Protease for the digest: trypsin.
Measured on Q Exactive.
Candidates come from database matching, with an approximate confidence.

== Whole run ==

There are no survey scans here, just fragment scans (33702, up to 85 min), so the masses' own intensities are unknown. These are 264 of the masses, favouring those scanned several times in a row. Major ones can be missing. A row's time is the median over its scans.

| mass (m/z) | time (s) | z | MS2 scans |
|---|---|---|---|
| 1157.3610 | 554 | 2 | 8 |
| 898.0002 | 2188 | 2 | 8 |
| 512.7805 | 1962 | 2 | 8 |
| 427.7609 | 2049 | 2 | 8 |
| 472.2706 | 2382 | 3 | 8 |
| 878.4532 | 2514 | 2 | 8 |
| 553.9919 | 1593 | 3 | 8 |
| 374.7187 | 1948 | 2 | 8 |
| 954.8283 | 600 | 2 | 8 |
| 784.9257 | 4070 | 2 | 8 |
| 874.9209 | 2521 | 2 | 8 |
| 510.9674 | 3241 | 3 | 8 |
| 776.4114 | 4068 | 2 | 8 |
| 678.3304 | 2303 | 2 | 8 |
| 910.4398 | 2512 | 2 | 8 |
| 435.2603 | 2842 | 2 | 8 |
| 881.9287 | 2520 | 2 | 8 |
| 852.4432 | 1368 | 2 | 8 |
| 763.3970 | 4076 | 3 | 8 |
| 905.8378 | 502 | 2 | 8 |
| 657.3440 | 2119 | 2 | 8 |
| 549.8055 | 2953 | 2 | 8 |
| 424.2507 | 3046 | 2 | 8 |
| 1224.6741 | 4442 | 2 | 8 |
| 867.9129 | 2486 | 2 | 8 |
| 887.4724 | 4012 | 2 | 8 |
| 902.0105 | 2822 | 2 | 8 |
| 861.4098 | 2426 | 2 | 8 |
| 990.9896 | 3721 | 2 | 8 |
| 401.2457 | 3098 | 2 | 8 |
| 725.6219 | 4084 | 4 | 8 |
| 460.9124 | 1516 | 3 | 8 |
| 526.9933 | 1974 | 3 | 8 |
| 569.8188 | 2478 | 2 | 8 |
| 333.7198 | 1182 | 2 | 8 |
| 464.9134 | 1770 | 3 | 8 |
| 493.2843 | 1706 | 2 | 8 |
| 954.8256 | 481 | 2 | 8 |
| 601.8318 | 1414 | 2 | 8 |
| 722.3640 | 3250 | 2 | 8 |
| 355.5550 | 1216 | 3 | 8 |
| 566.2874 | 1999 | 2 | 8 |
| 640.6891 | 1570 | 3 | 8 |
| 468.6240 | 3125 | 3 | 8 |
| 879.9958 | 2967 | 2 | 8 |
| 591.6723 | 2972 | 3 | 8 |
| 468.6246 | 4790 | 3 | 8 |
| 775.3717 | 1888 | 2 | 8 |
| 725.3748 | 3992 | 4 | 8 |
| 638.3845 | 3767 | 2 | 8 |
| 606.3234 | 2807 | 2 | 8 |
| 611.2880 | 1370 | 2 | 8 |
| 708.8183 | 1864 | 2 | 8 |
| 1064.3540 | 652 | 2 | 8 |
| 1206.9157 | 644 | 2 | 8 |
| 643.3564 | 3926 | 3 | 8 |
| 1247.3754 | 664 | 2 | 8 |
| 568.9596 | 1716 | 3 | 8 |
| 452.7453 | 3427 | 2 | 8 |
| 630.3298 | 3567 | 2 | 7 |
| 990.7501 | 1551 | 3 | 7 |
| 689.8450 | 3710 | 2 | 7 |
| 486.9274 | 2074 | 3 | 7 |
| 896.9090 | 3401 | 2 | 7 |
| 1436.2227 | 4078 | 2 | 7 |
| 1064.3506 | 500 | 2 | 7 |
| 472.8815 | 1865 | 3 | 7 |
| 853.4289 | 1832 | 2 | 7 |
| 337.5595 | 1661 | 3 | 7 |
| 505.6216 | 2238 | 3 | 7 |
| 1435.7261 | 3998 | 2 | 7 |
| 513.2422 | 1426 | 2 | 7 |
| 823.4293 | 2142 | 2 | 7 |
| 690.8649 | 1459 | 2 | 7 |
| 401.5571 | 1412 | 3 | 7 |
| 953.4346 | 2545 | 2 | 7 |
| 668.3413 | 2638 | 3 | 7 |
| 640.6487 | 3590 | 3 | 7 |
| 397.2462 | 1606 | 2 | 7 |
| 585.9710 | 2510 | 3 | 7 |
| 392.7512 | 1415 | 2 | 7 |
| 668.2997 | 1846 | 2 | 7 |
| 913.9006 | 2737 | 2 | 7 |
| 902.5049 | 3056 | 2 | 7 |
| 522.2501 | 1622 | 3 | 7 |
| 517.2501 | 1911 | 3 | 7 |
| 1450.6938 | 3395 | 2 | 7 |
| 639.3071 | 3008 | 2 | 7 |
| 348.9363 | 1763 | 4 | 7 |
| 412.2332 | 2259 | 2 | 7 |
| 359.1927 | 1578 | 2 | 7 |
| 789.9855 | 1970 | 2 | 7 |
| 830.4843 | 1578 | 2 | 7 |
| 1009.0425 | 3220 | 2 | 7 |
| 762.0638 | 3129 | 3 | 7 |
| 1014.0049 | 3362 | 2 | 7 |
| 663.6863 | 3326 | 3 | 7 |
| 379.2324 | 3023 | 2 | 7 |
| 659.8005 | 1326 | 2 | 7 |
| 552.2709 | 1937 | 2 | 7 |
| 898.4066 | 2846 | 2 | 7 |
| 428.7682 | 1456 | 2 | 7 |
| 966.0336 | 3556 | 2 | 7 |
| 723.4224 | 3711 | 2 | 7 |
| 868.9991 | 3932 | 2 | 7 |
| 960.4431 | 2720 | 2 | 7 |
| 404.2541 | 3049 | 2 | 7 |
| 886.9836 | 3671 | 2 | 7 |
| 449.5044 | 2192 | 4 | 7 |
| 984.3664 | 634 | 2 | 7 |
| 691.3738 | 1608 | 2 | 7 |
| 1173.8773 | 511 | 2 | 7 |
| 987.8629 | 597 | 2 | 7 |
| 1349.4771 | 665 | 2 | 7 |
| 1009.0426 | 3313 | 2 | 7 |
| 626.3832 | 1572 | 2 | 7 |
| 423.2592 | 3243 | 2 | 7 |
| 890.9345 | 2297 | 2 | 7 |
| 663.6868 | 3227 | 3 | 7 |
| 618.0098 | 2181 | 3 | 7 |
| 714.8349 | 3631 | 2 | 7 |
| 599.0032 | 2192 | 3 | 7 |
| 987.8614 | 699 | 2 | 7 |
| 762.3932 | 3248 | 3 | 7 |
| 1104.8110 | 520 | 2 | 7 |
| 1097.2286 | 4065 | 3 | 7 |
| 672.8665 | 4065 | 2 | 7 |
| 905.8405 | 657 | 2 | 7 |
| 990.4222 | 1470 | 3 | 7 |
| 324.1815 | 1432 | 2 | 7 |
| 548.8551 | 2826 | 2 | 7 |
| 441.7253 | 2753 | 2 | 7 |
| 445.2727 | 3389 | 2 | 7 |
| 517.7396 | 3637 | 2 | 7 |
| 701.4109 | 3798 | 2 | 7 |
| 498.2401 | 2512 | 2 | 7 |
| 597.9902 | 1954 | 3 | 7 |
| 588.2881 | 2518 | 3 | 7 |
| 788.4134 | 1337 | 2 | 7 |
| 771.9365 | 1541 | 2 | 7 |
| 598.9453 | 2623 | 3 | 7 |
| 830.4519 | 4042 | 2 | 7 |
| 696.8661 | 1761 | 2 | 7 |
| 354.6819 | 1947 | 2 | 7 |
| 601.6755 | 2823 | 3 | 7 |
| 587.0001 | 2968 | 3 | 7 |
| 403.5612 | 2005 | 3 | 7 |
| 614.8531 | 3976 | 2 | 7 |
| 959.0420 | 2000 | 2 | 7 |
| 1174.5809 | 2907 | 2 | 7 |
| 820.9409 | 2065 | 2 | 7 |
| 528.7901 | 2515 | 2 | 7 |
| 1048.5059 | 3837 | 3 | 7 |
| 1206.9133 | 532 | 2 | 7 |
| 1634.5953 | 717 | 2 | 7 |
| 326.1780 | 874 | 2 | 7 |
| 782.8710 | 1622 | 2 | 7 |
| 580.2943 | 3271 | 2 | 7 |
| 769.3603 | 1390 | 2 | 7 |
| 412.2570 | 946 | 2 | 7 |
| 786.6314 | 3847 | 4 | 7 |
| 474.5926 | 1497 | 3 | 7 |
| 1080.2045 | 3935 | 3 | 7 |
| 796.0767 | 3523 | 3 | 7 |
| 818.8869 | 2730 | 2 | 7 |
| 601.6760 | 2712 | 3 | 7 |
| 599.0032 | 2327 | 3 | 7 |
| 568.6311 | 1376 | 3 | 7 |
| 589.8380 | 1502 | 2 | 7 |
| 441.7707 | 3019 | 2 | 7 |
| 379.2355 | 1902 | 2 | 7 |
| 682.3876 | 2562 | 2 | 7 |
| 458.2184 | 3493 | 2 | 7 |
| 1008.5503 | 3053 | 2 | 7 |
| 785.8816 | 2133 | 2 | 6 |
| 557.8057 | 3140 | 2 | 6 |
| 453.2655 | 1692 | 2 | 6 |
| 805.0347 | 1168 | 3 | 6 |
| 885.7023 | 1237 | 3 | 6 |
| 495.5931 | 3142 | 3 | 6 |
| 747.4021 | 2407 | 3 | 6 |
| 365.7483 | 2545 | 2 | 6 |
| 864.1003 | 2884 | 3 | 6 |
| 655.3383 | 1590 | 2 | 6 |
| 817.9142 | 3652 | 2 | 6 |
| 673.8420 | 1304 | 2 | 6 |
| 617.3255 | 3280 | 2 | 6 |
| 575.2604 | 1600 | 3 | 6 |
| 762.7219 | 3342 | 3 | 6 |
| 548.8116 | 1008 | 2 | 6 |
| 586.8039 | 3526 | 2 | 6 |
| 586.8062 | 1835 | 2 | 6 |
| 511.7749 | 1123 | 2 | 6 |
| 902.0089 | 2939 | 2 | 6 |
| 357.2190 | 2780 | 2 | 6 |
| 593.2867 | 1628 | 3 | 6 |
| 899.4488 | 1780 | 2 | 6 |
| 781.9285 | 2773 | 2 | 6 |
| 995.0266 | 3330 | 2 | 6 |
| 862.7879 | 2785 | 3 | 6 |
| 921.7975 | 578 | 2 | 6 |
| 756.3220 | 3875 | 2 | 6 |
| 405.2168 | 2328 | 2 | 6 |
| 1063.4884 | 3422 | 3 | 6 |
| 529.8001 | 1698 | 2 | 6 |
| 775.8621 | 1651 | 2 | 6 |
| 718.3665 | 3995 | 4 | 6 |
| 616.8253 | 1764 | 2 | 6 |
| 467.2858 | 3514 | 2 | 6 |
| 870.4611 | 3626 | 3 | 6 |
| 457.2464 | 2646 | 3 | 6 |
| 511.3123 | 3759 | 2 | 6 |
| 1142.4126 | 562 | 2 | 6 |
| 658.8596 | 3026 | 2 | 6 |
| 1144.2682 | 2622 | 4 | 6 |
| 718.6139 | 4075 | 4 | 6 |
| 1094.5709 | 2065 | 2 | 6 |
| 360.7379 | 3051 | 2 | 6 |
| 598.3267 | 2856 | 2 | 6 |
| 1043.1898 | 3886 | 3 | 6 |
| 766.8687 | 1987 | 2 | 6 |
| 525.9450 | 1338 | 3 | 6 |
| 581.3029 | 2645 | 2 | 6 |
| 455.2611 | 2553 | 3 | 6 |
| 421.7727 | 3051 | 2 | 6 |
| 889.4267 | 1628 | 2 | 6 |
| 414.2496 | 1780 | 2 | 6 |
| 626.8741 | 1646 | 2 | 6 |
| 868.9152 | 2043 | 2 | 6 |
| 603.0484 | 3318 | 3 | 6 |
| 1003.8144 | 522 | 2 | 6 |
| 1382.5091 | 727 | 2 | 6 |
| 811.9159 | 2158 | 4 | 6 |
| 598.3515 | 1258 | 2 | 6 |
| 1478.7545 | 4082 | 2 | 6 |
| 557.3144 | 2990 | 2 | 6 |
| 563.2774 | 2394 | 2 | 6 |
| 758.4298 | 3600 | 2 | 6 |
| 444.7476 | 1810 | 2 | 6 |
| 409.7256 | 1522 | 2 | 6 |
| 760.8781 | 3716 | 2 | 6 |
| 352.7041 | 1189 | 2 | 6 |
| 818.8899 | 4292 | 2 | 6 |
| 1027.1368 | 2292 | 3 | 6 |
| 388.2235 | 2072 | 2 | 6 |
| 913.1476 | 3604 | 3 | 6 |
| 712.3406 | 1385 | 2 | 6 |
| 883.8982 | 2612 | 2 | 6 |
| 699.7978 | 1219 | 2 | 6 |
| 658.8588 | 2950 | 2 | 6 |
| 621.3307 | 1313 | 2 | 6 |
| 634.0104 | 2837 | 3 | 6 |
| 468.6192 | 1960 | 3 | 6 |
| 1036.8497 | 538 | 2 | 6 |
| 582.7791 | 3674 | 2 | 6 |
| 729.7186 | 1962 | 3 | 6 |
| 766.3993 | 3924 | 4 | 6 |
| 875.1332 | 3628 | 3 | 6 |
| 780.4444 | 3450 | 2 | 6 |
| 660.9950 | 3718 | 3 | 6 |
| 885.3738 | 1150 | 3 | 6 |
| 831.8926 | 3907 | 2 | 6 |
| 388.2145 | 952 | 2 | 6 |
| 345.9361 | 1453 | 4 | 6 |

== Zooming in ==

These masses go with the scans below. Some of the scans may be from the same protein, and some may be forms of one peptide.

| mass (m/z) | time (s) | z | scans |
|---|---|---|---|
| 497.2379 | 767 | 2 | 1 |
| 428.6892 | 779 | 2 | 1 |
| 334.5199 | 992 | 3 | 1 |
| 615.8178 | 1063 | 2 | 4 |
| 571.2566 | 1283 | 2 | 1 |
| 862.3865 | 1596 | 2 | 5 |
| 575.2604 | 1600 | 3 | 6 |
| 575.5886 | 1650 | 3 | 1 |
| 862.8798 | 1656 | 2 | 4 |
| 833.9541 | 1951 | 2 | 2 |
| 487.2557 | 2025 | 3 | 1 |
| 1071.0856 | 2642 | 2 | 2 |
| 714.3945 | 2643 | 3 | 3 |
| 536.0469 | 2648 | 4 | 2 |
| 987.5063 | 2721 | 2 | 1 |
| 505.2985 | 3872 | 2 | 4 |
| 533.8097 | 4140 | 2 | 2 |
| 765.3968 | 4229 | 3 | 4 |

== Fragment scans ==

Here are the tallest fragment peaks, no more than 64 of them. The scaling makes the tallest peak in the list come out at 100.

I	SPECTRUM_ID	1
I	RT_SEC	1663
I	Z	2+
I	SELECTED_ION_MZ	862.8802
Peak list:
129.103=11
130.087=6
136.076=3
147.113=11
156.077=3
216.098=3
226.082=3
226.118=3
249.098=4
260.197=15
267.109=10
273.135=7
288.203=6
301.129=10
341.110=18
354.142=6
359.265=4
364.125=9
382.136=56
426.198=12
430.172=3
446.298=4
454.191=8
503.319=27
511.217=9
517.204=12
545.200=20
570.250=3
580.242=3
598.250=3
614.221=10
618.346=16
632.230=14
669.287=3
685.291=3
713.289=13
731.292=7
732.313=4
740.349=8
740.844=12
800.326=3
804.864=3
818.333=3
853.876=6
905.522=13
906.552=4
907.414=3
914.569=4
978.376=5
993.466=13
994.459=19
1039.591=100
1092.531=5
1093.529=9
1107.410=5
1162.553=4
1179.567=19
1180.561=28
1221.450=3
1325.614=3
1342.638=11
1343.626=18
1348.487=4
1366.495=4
Peptide matches: {"DEHYSVSC(cam)Q(deam)N(deam)GSVLK": "99%"}
Peak annotations: {"147.113": "y1+", "260.197": "y2+", "359.265": "y3+", "446.298": "y4+", "503.319": "y5+", "618.346": "y6+", "907.414": "y8+", "994.459": "y9+", "1093.529": "y10+", "1180.561": "y11+", "1343.626": "y12+", "740.844": "y13++", "382.136": "b3+", "545.200": "b4+", "632.230": "b5+", "731.292": "b6+", "818.333": "b7+", "978.376": "b8+", "1107.410": "b9+", "1366.495": "b12+", "129.103": "y1-H2O+", "130.087": "y1-NH3+", "1162.553": "y11-H2O+", "1325.614": "y12-H2O+", "364.125": "b3-H2O+", "614.221": "b5-H2O+", "713.289": "b6-H2O+", "800.326": "b7-H2O+", "1348.487": "b12-H2O+", "354.142": "a3+", "517.204": "a4+", "853.876": "precursor-H2O++", "249.098": "EH-H2O internal", "267.109": "EH internal", "273.135": "HY-CO internal", "301.129": "HY internal", "430.172": "EHY internal", "136.076": "imm Y"}

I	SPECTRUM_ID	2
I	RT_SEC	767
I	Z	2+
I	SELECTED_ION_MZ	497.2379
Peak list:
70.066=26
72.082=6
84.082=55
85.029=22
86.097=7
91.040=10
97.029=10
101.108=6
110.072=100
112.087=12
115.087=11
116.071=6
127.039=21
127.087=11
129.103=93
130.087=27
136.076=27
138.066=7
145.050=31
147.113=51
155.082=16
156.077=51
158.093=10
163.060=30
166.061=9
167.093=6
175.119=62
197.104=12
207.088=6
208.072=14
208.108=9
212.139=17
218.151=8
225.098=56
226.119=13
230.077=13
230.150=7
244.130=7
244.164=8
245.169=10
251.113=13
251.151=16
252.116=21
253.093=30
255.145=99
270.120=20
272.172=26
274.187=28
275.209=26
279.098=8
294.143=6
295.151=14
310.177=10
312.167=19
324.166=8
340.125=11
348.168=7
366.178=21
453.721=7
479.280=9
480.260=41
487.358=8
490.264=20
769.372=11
Peptide matches: {"SHDYTDKK": "95%"}
Peak annotations: {"147.113": "y1+", "275.209": "y2+", "769.372": "y6+", "453.721": "y7++", "225.098": "b2+", "340.125": "b3+", "129.103": "y1-H2O+", "130.087": "y1-NH3+", "207.088": "b2-H2O+", "197.104": "a2+", "84.082": "imm K-NH3", "101.108": "imm K", "110.072": "imm H", "136.076": "imm Y"}

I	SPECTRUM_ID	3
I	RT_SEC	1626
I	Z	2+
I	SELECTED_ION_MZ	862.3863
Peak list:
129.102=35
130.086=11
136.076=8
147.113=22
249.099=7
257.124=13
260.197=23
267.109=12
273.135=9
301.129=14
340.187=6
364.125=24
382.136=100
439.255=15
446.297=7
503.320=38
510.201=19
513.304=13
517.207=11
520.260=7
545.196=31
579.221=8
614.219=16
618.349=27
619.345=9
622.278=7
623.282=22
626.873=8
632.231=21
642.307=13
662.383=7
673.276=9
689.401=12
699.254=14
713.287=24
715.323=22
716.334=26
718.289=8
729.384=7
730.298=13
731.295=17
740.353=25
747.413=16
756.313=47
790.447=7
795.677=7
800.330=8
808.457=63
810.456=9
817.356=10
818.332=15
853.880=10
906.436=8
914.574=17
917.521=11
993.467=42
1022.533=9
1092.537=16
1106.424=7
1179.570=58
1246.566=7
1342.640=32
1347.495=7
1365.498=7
Relative to scan 1, this peptide measures about 0.99 Da lighter. Recurring here: scan 1's b5+, b6+, b7+, y1+, y2+, y4+, y5+ and y6+. Moved by the same mass: scan 1's b9+ to 1106.424, b12+ to 1365.498, y8+ to 906.436, y9+ to 993.467, y10+ to 1092.537.
Peptide matches: {"DEHYSVSC(cam)QN(deam)GSVLK": "99%"}
Peak annotations: {"147.113": "y1+", "260.197": "y2+", "446.297": "y4+", "503.320": "y5+", "618.349": "y6+", "906.436": "y8+", "993.467": "y9+", "1092.537": "y10+", "1179.570": "y11+", "1342.640": "y12+", "740.353": "y13++", "382.136": "b3+", "545.196": "b4+", "632.231": "b5+", "731.295": "b6+", "818.332": "b7+", "1106.424": "b9+", "1365.498": "b12+", "129.102": "y1-H2O+", "130.086": "y1-NH3+", "729.384": "y7-NH3+", "364.125": "b3-H2O+", "614.219": "b5-H2O+", "713.287": "b6-H2O+", "1347.495": "b12-H2O+", "517.207": "a4+", "249.099": "EH-H2O internal", "267.109": "EH internal", "273.135": "HY-CO internal", "301.129": "HY internal", "136.076": "imm Y"}

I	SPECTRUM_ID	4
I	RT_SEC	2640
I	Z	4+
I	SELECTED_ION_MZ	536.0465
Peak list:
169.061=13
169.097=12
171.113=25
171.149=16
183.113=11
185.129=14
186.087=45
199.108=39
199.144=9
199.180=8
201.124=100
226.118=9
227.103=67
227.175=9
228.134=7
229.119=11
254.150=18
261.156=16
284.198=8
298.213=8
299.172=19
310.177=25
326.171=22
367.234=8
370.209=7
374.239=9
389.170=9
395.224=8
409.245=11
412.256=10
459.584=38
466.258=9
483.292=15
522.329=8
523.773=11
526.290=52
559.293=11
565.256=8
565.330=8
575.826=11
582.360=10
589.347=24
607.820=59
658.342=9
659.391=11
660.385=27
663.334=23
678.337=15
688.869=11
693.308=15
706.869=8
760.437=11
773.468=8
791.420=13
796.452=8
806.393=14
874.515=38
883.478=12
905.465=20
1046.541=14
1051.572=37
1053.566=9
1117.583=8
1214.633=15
Peptide matches: {"ANILAVFPTPAYSHHIVYK": "99%"}
Peak annotations: {"310.177": "y2+", "409.245": "y3+", "522.329": "y4+", "659.391": "y5+", "796.452": "y6+", "883.478": "y7+", "1046.541": "y8+", "523.773": "y8++", "1117.583": "y9+", "559.293": "y9++", "1214.633": "y10+", "607.820": "y10++", "658.342": "y11++", "706.869": "y12++", "186.087": "b2+", "299.172": "b3+", "412.256": "b4+", "483.292": "b5+", "582.360": "b6+", "169.061": "b2-NH3+", "565.330": "b6-NH3+", "284.198": "LAV internal", "298.213": "ILA internal", "693.308": "PAYSHH internal"}

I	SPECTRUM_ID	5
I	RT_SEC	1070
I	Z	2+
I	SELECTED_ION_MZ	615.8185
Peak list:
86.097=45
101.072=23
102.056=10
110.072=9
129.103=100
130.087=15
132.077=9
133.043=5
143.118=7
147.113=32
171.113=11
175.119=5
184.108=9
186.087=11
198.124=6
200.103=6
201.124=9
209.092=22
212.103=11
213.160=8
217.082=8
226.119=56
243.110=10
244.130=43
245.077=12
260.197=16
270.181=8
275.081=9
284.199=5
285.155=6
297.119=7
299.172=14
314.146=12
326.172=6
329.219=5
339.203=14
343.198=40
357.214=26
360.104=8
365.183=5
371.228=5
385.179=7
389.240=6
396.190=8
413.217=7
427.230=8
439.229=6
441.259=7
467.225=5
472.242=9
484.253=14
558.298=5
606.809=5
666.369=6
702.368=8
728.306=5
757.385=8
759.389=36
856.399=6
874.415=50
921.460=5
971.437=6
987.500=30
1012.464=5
Peptide matches: {"DKIDGPSEEIK": "99%"}
Peak annotations: {"147.113": "y1+", "260.197": "y2+", "389.240": "y3+", "702.368": "y6+", "759.389": "y7+", "874.415": "y8+", "987.500": "y9+", "558.298": "y10++", "244.130": "b2+", "357.214": "b3+", "472.242": "b4+", "971.437": "b9+", "129.103": "y1-H2O+", "130.087": "y1-NH3+", "371.228": "y3-H2O+", "856.399": "y8-H2O+", "226.119": "b2-H2O+", "339.203": "b3-H2O+", "329.219": "a3+", "606.809": "precursor-H2O++", "217.082": "SE internal", "86.097": "imm L/I", "102.056": "imm E"}

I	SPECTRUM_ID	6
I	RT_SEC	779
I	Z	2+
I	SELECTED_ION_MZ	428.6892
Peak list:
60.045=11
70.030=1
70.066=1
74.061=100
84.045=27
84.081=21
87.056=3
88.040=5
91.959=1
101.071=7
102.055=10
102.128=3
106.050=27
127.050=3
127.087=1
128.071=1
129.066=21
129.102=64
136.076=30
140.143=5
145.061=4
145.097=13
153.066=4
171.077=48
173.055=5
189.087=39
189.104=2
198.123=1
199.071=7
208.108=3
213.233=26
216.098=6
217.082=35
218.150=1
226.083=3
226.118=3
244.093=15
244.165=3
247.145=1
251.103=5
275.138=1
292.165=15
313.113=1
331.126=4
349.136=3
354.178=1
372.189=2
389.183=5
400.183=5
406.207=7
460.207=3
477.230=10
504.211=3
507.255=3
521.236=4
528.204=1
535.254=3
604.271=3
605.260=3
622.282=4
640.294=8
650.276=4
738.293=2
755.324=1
Peptide matches: {"TDYKNES": "99%"}
Peak annotations: {"106.050": "y1+", "349.136": "y3+", "477.230": "y4+", "640.294": "y5+", "755.324": "y6+", "217.082": "b2+", "622.282": "b5+", "88.040": "y1-H2O+", "331.126": "y3-H2O+", "460.207": "y4-NH3+", "738.293": "y6-NH3+", "199.071": "b2-H2O+", "604.271": "b5-H2O+", "605.260": "b5-NH3+", "74.061": "a1+", "189.087": "a2+", "216.098": "NE-CO internal", "226.083": "NE-H2O internal", "244.093": "NE internal", "292.165": "YK internal", "354.178": "KNE-H2O internal", "372.189": "KNE internal", "406.207": "YKN internal", "521.236": "DYKN internal", "535.254": "YKNE internal", "60.045": "imm S", "84.045": "imm E-H2O", "84.081": "imm K-NH3", "87.056": "imm N", "102.055": "imm E", "136.076": "imm Y"}

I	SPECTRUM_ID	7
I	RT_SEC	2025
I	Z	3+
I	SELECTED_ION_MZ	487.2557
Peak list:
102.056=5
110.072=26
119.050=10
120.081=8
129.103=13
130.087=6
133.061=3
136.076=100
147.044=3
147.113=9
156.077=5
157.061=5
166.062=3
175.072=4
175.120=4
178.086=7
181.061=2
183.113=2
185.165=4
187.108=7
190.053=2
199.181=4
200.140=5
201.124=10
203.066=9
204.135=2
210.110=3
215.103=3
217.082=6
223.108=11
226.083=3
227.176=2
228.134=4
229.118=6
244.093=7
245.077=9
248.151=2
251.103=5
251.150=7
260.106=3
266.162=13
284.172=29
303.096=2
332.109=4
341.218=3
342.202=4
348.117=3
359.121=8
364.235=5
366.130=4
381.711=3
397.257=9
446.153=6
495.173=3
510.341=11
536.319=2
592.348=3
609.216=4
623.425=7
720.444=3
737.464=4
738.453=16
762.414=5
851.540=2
Peptide matches: {"YSDENIN(deam)LLIHK": "98%"}
Peak annotations: {"147.113": "y1+", "284.172": "y2+", "397.257": "y3+", "510.341": "y4+", "623.425": "y5+", "738.453": "y6+", "851.540": "y7+", "251.103": "b2+", "366.130": "b3+", "495.173": "b4+", "609.216": "b5+", "129.103": "y1-H2O+", "130.087": "y1-NH3+", "266.162": "y2-H2O+", "348.117": "b3-H2O+", "223.108": "a2+", "175.072": "SD-CO internal", "199.181": "LL-CO internal", "200.140": "NI-CO internal", "201.124": "IN(deam)-CO internal", "203.066": "SD internal", "217.082": "DE-CO internal", "226.083": "EN-H2O internal", "227.176": "LL internal", "228.134": "NI internal", "229.118": "IN(deam) internal", "244.093": "EN internal", "245.077": "DE internal", "251.150": "IH internal", "332.109": "SDE internal", "342.202": "IN(deam)L internal", "359.121": "DEN internal", "364.235": "LIH internal", "446.153": "SDEN internal", "102.056": "imm E", "110.072": "imm H", "136.076": "imm Y"}

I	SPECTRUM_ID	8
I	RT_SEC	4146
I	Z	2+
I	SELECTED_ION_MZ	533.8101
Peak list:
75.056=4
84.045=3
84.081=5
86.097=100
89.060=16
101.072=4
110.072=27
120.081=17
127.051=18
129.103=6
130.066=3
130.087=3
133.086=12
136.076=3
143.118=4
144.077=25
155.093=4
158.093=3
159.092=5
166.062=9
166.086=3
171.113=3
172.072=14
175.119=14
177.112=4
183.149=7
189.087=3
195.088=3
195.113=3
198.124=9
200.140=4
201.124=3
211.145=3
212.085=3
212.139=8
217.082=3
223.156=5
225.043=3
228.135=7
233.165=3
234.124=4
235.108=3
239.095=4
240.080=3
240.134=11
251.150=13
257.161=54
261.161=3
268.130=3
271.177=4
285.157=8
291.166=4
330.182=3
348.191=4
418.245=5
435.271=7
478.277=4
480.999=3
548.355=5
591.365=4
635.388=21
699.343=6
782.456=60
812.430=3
Peptide matches: {"(cam)-NIFSIFLR": "90%"}
Peak annotations: {"175.119": "y1+", "435.271": "y3+", "548.355": "y4+", "635.388": "y5+", "782.456": "y6+", "172.072": "b1+", "285.157": "b2+", "158.093": "y1-NH3+", "271.177": "y2-NH3+", "418.245": "y3-NH3+", "268.130": "b2-NH3+", "144.077": "a1+", "257.161": "a2+", "201.124": "SI internal", "233.165": "IF-CO internal", "235.108": "FS internal", "261.161": "IF internal", "330.182": "IFS-H2O internal", "348.191": "IFS internal", "86.097": "imm L/I", "120.081": "imm F"}

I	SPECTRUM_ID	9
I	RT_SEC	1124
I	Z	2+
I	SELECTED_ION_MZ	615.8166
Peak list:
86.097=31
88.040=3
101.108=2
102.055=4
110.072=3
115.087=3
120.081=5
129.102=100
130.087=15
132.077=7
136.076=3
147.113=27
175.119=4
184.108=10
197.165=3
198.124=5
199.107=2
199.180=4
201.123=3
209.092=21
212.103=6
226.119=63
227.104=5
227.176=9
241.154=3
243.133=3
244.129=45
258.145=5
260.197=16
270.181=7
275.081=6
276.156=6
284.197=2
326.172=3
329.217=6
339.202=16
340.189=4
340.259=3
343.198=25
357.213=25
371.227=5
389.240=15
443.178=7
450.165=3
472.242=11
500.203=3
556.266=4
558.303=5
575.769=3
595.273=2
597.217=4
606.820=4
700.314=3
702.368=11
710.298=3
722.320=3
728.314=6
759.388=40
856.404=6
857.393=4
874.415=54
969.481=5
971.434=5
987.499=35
Same precursor as scan 5. Recurring here: that scan's y1+, y2+, y3+, y6+, y7+, y8+, y9+ and y10++.
Peptide matches: {"DKIDGPSEEIK": "99%"}
Peak annotations: {"147.113": "y1+", "260.197": "y2+", "389.240": "y3+", "702.368": "y6+", "759.388": "y7+", "874.415": "y8+", "987.499": "y9+", "558.303": "y10++", "244.129": "b2+", "357.213": "b3+", "472.242": "b4+", "971.434": "b9+", "129.102": "y1-H2O+", "130.087": "y1-NH3+", "371.227": "y3-H2O+", "856.404": "y8-H2O+", "857.393": "y8-NH3+", "969.481": "y9-H2O+", "226.119": "b2-H2O+", "227.104": "b2-NH3+", "339.202": "b3-H2O+", "340.189": "b3-NH3+", "88.040": "a1+", "329.217": "a3+", "243.133": "EI internal", "443.178": "PSEE internal", "86.097": "imm L/I", "101.108": "imm K", "102.055": "imm E"}

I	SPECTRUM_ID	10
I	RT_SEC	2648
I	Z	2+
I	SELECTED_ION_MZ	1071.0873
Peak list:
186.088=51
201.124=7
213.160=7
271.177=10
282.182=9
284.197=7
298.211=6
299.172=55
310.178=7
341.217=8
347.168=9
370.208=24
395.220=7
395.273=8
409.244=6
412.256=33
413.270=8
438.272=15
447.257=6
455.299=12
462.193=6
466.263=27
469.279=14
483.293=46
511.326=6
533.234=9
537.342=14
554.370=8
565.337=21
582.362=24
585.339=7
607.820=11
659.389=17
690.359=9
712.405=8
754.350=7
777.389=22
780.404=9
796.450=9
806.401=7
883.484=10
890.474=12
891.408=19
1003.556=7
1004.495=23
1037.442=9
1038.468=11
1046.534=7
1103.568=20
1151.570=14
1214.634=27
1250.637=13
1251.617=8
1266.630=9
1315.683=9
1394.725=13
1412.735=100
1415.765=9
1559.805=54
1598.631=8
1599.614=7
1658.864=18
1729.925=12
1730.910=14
The same neutral mass as scan 4, in a different charge state and at about the same time. Shared peaks include scan 4's y2+, y3+, y5+, y6+, y7+, y8+, y10+ and y10++.
Peptide matches: {"ANILAVFPTPAYSHHIVYK": "99%"}
Peak annotations: {"310.178": "y2+", "409.244": "y3+", "659.389": "y5+", "796.450": "y6+", "883.484": "y7+", "1046.534": "y8+", "1214.634": "y10+", "607.820": "y10++", "1315.683": "y11+", "1412.735": "y12+", "1559.805": "y13+", "780.404": "y13++", "1658.864": "y14+", "186.088": "b2+", "299.172": "b3+", "412.256": "b4+", "483.293": "b5+", "582.362": "b6+", "1394.725": "y12-H2O+", "466.263": "b5-NH3+", "565.337": "b6-NH3+", "712.405": "b7-NH3+", "271.177": "a3+", "455.299": "a5+", "554.370": "a6+", "213.160": "IV internal", "284.197": "LAV internal", "298.211": "ILA internal", "341.217": "NIL internal"}

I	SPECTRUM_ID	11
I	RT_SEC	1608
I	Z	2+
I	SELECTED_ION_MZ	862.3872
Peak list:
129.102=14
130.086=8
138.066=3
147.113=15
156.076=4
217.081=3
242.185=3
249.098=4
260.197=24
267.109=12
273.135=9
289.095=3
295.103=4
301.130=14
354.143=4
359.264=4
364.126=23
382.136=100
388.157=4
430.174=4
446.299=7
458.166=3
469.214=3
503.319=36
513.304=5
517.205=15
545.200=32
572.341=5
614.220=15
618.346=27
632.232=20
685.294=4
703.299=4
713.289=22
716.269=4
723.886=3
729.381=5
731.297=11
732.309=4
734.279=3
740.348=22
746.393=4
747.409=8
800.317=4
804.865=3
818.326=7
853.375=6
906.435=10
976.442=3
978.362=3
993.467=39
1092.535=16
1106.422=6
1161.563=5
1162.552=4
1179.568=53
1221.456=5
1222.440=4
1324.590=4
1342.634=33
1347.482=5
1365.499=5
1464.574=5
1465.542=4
The same precursor as scan 3 and at about the same time. Recurring here: that scan's y5+, y6+, y8+, y9+, y10+, y11+, y12+ and y13++.
Peptide matches: {"DEHYSVSC(cam)QN(deam)GSVLK": "99%"}
Peak annotations: {"147.113": "y1+", "260.197": "y2+", "359.264": "y3+", "446.299": "y4+", "503.319": "y5+", "618.346": "y6+", "906.435": "y8+", "993.467": "y9+", "1092.535": "y10+", "1179.568": "y11+", "1342.634": "y12+", "740.348": "y13++", "804.865": "y14++", "382.136": "b3+", "545.200": "b4+", "632.232": "b5+", "731.297": "b6+", "818.326": "b7+", "978.362": "b8+", "1106.422": "b9+", "1221.456": "b10+", "1365.499": "b12+", "1464.574": "b13+", "129.102": "y1-H2O+", "130.086": "y1-NH3+", "242.185": "y2-H2O+", "729.381": "y7-NH3+", "976.442": "y9-NH3+", "1161.563": "y11-H2O+", "1162.552": "y11-NH3+", "364.126": "b3-H2O+", "614.220": "b5-H2O+", "713.289": "b6-H2O+", "800.317": "b7-H2O+", "1347.482": "b12-H2O+", "217.081": "a2+", "354.143": "a3+", "517.205": "a4+", "853.375": "precursor-H2O++", "249.098": "EH-H2O internal", "267.109": "EH internal", "273.135": "HY-CO internal", "289.095": "C(cam)Q internal", "301.130": "HY internal", "430.174": "EHY internal"}

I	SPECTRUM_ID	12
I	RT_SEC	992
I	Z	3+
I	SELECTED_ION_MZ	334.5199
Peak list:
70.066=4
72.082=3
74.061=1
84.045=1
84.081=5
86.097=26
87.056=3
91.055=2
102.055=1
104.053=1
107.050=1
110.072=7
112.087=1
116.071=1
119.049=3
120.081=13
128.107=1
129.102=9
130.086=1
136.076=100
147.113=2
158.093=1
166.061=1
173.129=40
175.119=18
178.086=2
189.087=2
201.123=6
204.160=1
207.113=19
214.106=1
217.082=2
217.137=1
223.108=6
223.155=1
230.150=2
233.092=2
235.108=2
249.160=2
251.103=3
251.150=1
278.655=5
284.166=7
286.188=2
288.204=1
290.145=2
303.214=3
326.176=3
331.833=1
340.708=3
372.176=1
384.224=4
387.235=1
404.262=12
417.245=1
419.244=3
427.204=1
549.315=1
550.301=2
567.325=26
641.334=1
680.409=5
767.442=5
Peptide matches: {"AYSLYTKR": "95%"}
Peak annotations: {"175.119": "y1+", "303.214": "y2+", "404.262": "y3+", "567.325": "y4+", "284.166": "y4++", "680.409": "y5+", "340.708": "y5++", "767.442": "y6+", "384.224": "y6++", "235.108": "b2+", "158.093": "y1-NH3+", "286.188": "y2-NH3+", "387.235": "y3-NH3+", "549.315": "y4-H2O+", "550.301": "y4-NH3+", "207.113": "a2+", "173.129": "SL-CO internal", "201.123": "SL internal", "223.108": "YS-CO internal", "230.150": "TK internal", "233.092": "YS-H2O internal", "251.103": "YS internal", "74.061": "imm T", "84.081": "imm K-NH3", "86.097": "imm L/I", "112.087": "imm R-NH3", "136.076": "imm Y"}

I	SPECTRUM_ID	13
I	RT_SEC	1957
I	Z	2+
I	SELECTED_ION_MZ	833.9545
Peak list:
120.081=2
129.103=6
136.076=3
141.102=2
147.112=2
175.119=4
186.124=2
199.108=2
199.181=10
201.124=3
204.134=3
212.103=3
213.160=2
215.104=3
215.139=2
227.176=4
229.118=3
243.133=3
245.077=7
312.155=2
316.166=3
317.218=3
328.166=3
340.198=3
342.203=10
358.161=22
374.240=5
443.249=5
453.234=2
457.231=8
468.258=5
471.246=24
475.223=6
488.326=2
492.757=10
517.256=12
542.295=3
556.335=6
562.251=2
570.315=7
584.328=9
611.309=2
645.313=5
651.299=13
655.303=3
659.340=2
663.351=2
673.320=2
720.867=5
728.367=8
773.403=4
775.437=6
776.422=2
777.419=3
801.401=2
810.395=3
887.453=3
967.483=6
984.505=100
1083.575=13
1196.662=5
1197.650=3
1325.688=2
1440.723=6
Peptide matches: {"LIDELVPNKQPNMR": "99%"}
Peak annotations: {"175.119": "y1+", "517.256": "y4+", "645.313": "y5+", "773.403": "y6+", "887.453": "y7+", "984.505": "y8+", "492.757": "y8++", "1083.575": "y9+", "542.295": "y9++", "1196.662": "y10+", "1325.688": "y11+", "663.351": "y11++", "1440.723": "y12+", "720.867": "y12++", "777.419": "y13++", "227.176": "b2+", "342.203": "b3+", "471.246": "b4+", "584.328": "b5+", "967.483": "y8-NH3+", "453.234": "b4-H2O+", "199.181": "a2+", "443.249": "a4+", "556.335": "a5+", "201.124": "ID-CO internal", "212.103": "PN internal", "213.160": "LV internal", "215.139": "EL-CO internal", "229.118": "ID internal", "243.133": "EL internal", "245.077": "DE internal", "340.198": "PNK internal", "358.161": "IDE internal", "457.231": "DELV internal", "468.258": "PNKQ internal"}

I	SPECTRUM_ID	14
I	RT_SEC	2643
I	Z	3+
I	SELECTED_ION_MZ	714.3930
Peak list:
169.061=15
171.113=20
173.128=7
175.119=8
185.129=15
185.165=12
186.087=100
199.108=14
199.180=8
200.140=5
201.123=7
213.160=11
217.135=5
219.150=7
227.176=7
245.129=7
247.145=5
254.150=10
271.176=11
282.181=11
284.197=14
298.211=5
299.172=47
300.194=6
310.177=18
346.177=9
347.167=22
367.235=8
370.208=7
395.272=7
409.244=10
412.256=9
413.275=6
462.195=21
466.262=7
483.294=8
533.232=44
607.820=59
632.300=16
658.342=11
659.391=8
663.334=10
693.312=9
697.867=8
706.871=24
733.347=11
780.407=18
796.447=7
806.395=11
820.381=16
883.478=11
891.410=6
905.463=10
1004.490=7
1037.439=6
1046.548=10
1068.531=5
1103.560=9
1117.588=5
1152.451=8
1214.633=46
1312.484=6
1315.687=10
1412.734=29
The same neutral mass as scan 4, at another charge and at about the same time. Recurring here: that scan's y6+, y7+, y8+, y9+, y10+, y10++, y11++ and y12++.
Peptide matches: {"ANILAVFPTPAYSHHIVYK": "99%"}
Peak annotations: {"310.177": "y2+", "409.244": "y3+", "659.391": "y5+", "796.447": "y6+", "883.478": "y7+", "1046.548": "y8+", "1117.588": "y9+", "1214.633": "y10+", "607.820": "y10++", "1315.687": "y11+", "658.342": "y11++", "1412.734": "y12+", "706.871": "y12++", "780.407": "y13++", "186.087": "b2+", "299.172": "b3+", "412.256": "b4+", "483.294": "b5+", "697.867": "y12-H2O++", "169.061": "b2-NH3+", "466.262": "b5-NH3+", "271.176": "a3+", "171.113": "AV internal", "185.129": "LA internal", "185.165": "IV-CO internal", "199.108": "PT internal", "199.180": "IL-CO internal", "213.160": "IV internal", "217.135": "FP-CO internal", "219.150": "VF-CO internal", "227.176": "IL internal", "245.129": "FP internal", "247.145": "VF internal", "284.197": "LAV internal", "298.211": "ILA internal", "346.177": "FPT internal", "693.312": "PAYSHH internal"}

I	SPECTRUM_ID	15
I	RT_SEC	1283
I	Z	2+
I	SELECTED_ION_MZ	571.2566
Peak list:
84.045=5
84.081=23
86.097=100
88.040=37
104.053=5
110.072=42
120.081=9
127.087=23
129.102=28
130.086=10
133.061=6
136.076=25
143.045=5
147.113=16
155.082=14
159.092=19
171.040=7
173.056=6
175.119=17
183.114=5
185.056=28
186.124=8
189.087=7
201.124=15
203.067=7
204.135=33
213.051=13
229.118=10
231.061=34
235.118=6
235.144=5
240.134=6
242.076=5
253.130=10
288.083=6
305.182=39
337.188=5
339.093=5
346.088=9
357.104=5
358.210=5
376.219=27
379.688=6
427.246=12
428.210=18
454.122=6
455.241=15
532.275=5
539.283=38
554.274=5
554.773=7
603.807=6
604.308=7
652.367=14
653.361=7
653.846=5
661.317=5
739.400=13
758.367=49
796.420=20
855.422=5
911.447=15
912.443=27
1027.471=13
Peptide matches: {"DN(deam)N(deam)GSIYATGK": "98%"}
Peak annotations: {"147.113": "y1+", "204.135": "y2+", "305.182": "y3+", "376.219": "y4+", "539.283": "y5+", "652.367": "y6+", "739.400": "y7+", "796.420": "y8+", "911.447": "y9+", "231.061": "b2+", "346.088": "b3+", "129.102": "y1-H2O+", "130.086": "y1-NH3+", "186.124": "y2-H2O+", "358.210": "y4-H2O+", "213.051": "b2-H2O+", "88.040": "a1+", "203.067": "a2+", "173.056": "N(deam)G internal", "183.114": "SI-H2O internal", "201.124": "SI internal", "288.083": "N(deam)N(deam)G internal", "84.081": "imm K-NH3", "86.097": "imm L/I", "136.076": "imm Y"}

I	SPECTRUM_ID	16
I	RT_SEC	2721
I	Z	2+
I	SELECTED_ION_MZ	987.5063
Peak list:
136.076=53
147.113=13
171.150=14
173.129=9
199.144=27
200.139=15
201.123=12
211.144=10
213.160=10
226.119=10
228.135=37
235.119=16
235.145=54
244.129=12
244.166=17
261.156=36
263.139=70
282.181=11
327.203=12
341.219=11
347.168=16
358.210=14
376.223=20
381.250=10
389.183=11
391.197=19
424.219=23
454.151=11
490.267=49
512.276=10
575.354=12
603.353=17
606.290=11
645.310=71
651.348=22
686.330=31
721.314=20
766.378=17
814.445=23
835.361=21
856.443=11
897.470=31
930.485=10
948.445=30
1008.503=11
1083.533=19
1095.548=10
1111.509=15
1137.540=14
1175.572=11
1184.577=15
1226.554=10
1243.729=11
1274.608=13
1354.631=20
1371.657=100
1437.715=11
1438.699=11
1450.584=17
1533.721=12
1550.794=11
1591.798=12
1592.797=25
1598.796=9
Peptide matches: {"YVINLPHEEIDNLYNK": "99%"}
Peak annotations: {"147.113": "y1+", "261.156": "y2+", "424.219": "y3+", "651.348": "y5+", "766.378": "y6+", "1008.503": "y8+", "1137.540": "y9+", "1274.608": "y10+", "1371.657": "y11+", "686.330": "y11++", "1598.796": "y13+", "856.443": "y14++", "263.139": "b2+", "376.223": "b3+", "490.267": "b4+", "603.353": "b5+", "1095.548": "b9+", "1437.715": "b12+", "1550.794": "b13+", "244.129": "y2-NH3+", "1354.631": "y11-NH3+", "897.470": "y15-NH3++", "358.210": "b3-H2O+", "235.145": "a2+", "575.354": "a5+", "200.139": "IN-CO internal", "211.144": "LP internal", "213.160": "VI internal", "228.135": "IN internal", "235.119": "PH internal", "327.203": "VIN internal", "341.219": "INL internal", "391.197": "NLY internal", "606.290": "PHEEI internal", "721.314": "PHEEID internal", "136.076": "imm Y"}

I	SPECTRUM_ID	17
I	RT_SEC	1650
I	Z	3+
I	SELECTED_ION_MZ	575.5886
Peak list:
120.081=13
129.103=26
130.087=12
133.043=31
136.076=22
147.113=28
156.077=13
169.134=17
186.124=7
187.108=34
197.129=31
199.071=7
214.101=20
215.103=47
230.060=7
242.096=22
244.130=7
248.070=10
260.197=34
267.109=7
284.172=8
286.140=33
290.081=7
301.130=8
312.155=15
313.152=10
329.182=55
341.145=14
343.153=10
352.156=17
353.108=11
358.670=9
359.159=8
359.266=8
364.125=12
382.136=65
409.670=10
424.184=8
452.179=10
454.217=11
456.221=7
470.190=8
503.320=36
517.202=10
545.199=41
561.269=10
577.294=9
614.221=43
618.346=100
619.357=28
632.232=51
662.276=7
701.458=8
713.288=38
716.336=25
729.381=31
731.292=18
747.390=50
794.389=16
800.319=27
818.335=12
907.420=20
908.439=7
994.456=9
Same neutral mass as scan 1, in a different charge state and at about the same time. Shared peaks include scan 1's b7+, y1+, y2+, y3+, y5+, y6+, y8+ and y9+.
Peptide matches: {"DEHYSVSC(cam)Q(deam)N(deam)GSVLK": "99%"}
Peak annotations: {"147.113": "y1+", "260.197": "y2+", "359.266": "y3+", "503.320": "y5+", "618.346": "y6+", "747.390": "y7+", "907.420": "y8+", "454.217": "y8++", "994.456": "y9+", "382.136": "b3+", "545.199": "b4+", "632.232": "b5+", "818.335": "b7+", "409.670": "b7++", "129.103": "y1-H2O+", "130.087": "y1-NH3+", "729.381": "y7-H2O+", "364.125": "b3-H2O+", "614.221": "b5-H2O+", "713.288": "b6-H2O+", "800.319": "b7-H2O+", "517.202": "a4+", "187.108": "SV internal", "230.060": "SC(cam)-H2O internal", "244.130": "GSV internal", "248.070": "SC(cam) internal", "267.109": "EH internal", "290.081": "C(cam)Q(deam) internal", "301.130": "HY internal", "359.159": "N(deam)GSV internal", "133.043": "imm C(cam)", "136.076": "imm Y"}

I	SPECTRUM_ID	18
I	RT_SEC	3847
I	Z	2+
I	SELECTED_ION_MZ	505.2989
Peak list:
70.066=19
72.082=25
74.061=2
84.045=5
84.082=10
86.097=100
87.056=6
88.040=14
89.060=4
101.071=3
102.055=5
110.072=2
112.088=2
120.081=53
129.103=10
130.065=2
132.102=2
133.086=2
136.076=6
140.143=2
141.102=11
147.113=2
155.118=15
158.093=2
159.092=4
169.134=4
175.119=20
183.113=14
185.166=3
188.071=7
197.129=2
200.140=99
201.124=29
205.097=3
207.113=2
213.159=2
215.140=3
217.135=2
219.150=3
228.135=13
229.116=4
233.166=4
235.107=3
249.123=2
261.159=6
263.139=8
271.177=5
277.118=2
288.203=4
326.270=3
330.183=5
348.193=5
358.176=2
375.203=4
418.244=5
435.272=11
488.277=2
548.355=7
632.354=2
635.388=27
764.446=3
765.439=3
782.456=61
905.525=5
Compared with scan 8, the neutral mass is about 57.02 Da lighter. Recurring here: that scan's y1+, y3+, y4+, y5+ and y6+. Moved by the same mass: that scan's b2+ to 228.135.
Peptide matches: {"NIFSIFLR": "99%"}
Peak annotations: {"175.119": "y1+", "288.203": "y2+", "435.272": "y3+", "548.355": "y4+", "635.388": "y5+", "782.456": "y6+", "228.135": "b2+", "375.203": "b3+", "158.093": "y1-NH3+", "271.177": "y2-NH3+", "418.244": "y3-NH3+", "764.446": "y6-H2O+", "358.176": "b3-NH3+", "87.056": "a1+", "200.140": "a2+", "183.113": "SI-H2O internal", "201.124": "SI internal", "207.113": "FS-CO internal", "233.166": "IF-CO internal", "235.107": "FS internal", "261.159": "IF internal", "330.183": "IFS-H2O internal", "348.193": "IFS internal", "86.097": "imm L/I", "112.088": "imm R-NH3", "120.081": "imm F"}

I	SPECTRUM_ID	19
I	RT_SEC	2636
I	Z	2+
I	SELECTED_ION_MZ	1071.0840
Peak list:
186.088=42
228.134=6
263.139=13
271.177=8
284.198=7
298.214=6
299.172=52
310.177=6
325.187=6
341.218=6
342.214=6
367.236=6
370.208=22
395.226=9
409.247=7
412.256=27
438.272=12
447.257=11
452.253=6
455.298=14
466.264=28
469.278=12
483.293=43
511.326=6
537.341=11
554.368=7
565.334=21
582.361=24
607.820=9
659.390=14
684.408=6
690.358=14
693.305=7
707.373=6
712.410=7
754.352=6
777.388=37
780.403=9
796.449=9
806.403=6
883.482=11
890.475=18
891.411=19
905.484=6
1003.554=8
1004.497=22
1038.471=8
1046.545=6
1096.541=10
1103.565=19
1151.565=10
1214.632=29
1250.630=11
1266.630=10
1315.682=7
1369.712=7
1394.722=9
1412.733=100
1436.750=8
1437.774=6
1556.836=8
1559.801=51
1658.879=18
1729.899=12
The same neutral mass as scan 4, at another charge and at about the same time. The peaks in common include scan 4's y2+, y3+, y5+, y6+, y7+, y8+, y10+ and y10++.
Peptide matches: {"ANILAVFPTPAYSHHIVYK": "98%"}
Peak annotations: {"310.177": "y2+", "409.247": "y3+", "659.390": "y5+", "796.449": "y6+", "883.482": "y7+", "1046.545": "y8+", "1214.632": "y10+", "607.820": "y10++", "1315.682": "y11+", "1412.733": "y12+", "1559.801": "y13+", "780.403": "y13++", "1658.879": "y14+", "1729.899": "y15+", "186.088": "b2+", "299.172": "b3+", "412.256": "b4+", "483.293": "b5+", "582.361": "b6+", "1394.722": "y12-H2O+", "395.226": "b4-NH3+", "466.264": "b5-NH3+", "565.334": "b6-NH3+", "712.410": "b7-NH3+", "271.177": "a3+", "455.298": "a5+", "554.368": "a6+", "228.134": "NI internal", "263.139": "VY internal", "284.198": "LAV internal", "298.214": "ILA internal", "341.218": "NIL internal"}

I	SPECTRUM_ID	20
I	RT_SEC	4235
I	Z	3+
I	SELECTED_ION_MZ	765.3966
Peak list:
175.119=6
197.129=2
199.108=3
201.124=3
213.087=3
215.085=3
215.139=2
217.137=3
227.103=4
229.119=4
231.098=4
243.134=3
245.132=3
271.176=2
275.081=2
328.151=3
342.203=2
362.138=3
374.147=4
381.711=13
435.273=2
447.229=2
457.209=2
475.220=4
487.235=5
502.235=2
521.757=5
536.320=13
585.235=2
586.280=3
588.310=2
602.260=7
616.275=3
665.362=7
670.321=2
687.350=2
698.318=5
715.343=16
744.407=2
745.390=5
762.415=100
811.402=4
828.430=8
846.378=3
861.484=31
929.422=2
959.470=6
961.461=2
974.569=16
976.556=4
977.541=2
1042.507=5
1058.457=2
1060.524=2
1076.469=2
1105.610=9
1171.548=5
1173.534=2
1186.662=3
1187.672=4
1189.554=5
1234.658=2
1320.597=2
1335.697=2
Peptide matches: {"IDIC(cam)NVLMTEMIVPETFIR": "99%"}
Peak annotations: {"175.119": "y1+", "435.273": "y3+", "536.320": "y4+", "665.362": "y5+", "762.415": "y6+", "381.711": "y6++", "861.484": "y7+", "974.569": "y8+", "1105.610": "y9+", "1234.658": "y10+", "1335.697": "y11+", "229.119": "b2+", "342.203": "b3+", "502.235": "b4+", "616.275": "b5+", "715.343": "b6+", "828.430": "b7+", "959.470": "b8+", "1060.524": "b9+", "1189.554": "b10+", "1320.597": "b11+", "271.176": "y2-NH3+", "744.407": "y6-H2O+", "745.390": "y6-NH3+", "698.318": "b6-NH3+", "811.402": "b7-NH3+", "1042.507": "b9-H2O+", "1171.548": "b10-H2O+", "201.124": "a2+", "687.350": "a6+", "197.129": "VP internal", "199.108": "PE-CO internal", "213.087": "TE-H2O internal", "217.137": "LM-CO internal", "227.103": "PE internal", "231.098": "TE internal", "245.132": "LM internal", "275.081": "C(cam)N internal", "328.151": "PET internal", "362.138": "MTE internal", "374.147": "C(cam)NV internal", "475.220": "LMTE internal", "487.235": "IC(cam)NV internal"}

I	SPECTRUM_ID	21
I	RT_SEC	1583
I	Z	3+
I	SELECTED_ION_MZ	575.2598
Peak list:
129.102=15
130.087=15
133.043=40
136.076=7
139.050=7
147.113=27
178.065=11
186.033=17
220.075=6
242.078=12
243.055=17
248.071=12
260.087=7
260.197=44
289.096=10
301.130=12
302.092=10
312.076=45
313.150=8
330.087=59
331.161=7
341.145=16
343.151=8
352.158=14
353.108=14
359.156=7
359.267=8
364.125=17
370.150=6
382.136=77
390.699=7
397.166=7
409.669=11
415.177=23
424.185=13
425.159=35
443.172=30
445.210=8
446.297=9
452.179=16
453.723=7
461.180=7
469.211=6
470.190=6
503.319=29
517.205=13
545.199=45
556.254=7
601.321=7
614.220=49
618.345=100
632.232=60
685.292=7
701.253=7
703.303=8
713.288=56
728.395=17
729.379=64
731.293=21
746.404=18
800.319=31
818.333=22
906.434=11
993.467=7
Same neutral mass as scan 3, in a different charge state. Recurring here: scan 3's b7+, y1+, y2+, y4+, y5+, y6+, y8+ and y9+.
Peptide matches: {"DEHYSVSC(cam)QN(deam)GSVLK": "99%"}
Peak annotations: {"147.113": "y1+", "260.197": "y2+", "359.267": "y3+", "446.297": "y4+", "503.319": "y5+", "618.345": "y6+", "746.404": "y7+", "906.434": "y8+", "453.723": "y8++", "993.467": "y9+", "382.136": "b3+", "545.199": "b4+", "632.232": "b5+", "731.293": "b6+", "818.333": "b7+", "409.669": "b7++", "129.102": "y1-H2O+", "130.087": "y1-NH3+", "601.321": "y6-NH3+", "728.395": "y7-H2O+", "729.379": "y7-NH3+", "445.210": "y8-NH3++", "364.125": "b3-H2O+", "614.220": "b5-H2O+", "713.288": "b6-H2O+", "800.319": "b7-H2O+", "517.205": "a4+", "703.303": "a6+", "220.075": "SC(cam)-CO internal", "242.078": "N(deam)GS-H2O internal", "248.071": "SC(cam) internal", "260.087": "N(deam)GS internal", "289.096": "C(cam)Q internal", "301.130": "HY internal", "359.156": "N(deam)GSV internal", "133.043": "imm C(cam)", "136.076": "imm Y"}

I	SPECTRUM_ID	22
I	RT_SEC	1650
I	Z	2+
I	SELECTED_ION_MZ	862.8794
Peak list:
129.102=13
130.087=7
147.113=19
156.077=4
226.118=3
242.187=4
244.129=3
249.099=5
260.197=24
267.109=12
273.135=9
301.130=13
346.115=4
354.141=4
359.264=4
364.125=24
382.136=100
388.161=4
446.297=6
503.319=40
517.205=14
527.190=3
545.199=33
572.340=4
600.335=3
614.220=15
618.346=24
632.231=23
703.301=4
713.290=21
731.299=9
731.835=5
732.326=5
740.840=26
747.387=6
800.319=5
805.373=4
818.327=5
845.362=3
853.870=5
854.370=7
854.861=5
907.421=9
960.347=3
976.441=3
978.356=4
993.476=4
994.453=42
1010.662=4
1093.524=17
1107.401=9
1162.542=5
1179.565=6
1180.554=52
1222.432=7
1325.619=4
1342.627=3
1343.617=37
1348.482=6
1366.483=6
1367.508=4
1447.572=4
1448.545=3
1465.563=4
The same neutral mass as scan 17, in a different charge state and at about the same time. Recurring here: scan 17's y1+, y2+, y3+, y5+, y6+, y7+, y8+ and y9+.
Peptide matches: {"DEHYSVSC(cam)Q(deam)N(deam)GSVLK": "99%"}
Peak annotations: {"147.113": "y1+", "260.197": "y2+", "359.264": "y3+", "446.297": "y4+", "503.319": "y5+", "618.346": "y6+", "747.387": "y7+", "907.421": "y8+", "994.453": "y9+", "1093.524": "y10+", "1180.554": "y11+", "1343.617": "y12+", "740.840": "y13++", "382.136": "b3+", "545.199": "b4+", "632.231": "b5+", "731.299": "b6+", "818.327": "b7+", "978.356": "b8+", "1107.401": "b9+", "1222.432": "b10+", "1366.483": "b12+", "1465.563": "b13+", "129.102": "y1-H2O+", "130.087": "y1-NH3+", "242.187": "y2-H2O+", "600.335": "y6-H2O+", "976.441": "y9-H2O+", "1162.542": "y11-H2O+", "731.835": "y13-H2O++", "732.326": "y13-NH3++", "364.125": "b3-H2O+", "527.190": "b4-H2O+", "614.220": "b5-H2O+", "713.290": "b6-H2O+", "800.319": "b7-H2O+", "960.347": "b8-H2O+", "1348.482": "b12-H2O+", "354.141": "a3+", "517.205": "a4+", "703.301": "a6+", "853.870": "precursor-H2O++", "854.370": "precursor-NH3++", "226.118": "GSV-H2O internal", "244.129": "GSV internal", "249.099": "EH-H2O internal", "267.109": "EH internal", "273.135": "HY-CO internal", "301.130": "HY internal", "388.161": "HYS internal"}

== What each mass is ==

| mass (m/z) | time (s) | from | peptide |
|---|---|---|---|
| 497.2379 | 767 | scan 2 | SHDYTDKK |
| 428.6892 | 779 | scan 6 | TDYKNES |
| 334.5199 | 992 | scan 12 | AYSLYTKR |
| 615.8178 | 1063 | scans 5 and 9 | DKIDGPSEEIK |
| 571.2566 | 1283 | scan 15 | DN(deam)N(deam)GSIYATGK |
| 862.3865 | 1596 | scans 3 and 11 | DEHYSVSC(cam)QN(deam)GSVLK |
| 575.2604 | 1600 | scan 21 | DEHYSVSC(cam)QN(deam)GSVLK |
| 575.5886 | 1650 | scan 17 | DEHYSVSC(cam)Q(deam)N(deam)GSVLK |
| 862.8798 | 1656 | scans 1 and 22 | DEHYSVSC(cam)Q(deam)N(deam)GSVLK |
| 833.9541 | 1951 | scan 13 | LIDELVPNKQPNMR |
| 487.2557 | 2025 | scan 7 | YSDENIN(deam)LLIHK |
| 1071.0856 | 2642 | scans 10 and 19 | ANILAVFPTPAYSHHIVYK |
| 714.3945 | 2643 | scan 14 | ANILAVFPTPAYSHHIVYK |
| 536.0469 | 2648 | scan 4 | ANILAVFPTPAYSHHIVYK |
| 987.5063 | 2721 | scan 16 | YVINLPHEEIDNLYNK |
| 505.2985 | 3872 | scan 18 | NIFSIFLR |
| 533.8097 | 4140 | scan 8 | (cam)-NIFSIFLR |
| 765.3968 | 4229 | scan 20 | IDIC(cam)NVLMTEMIVPETFIR |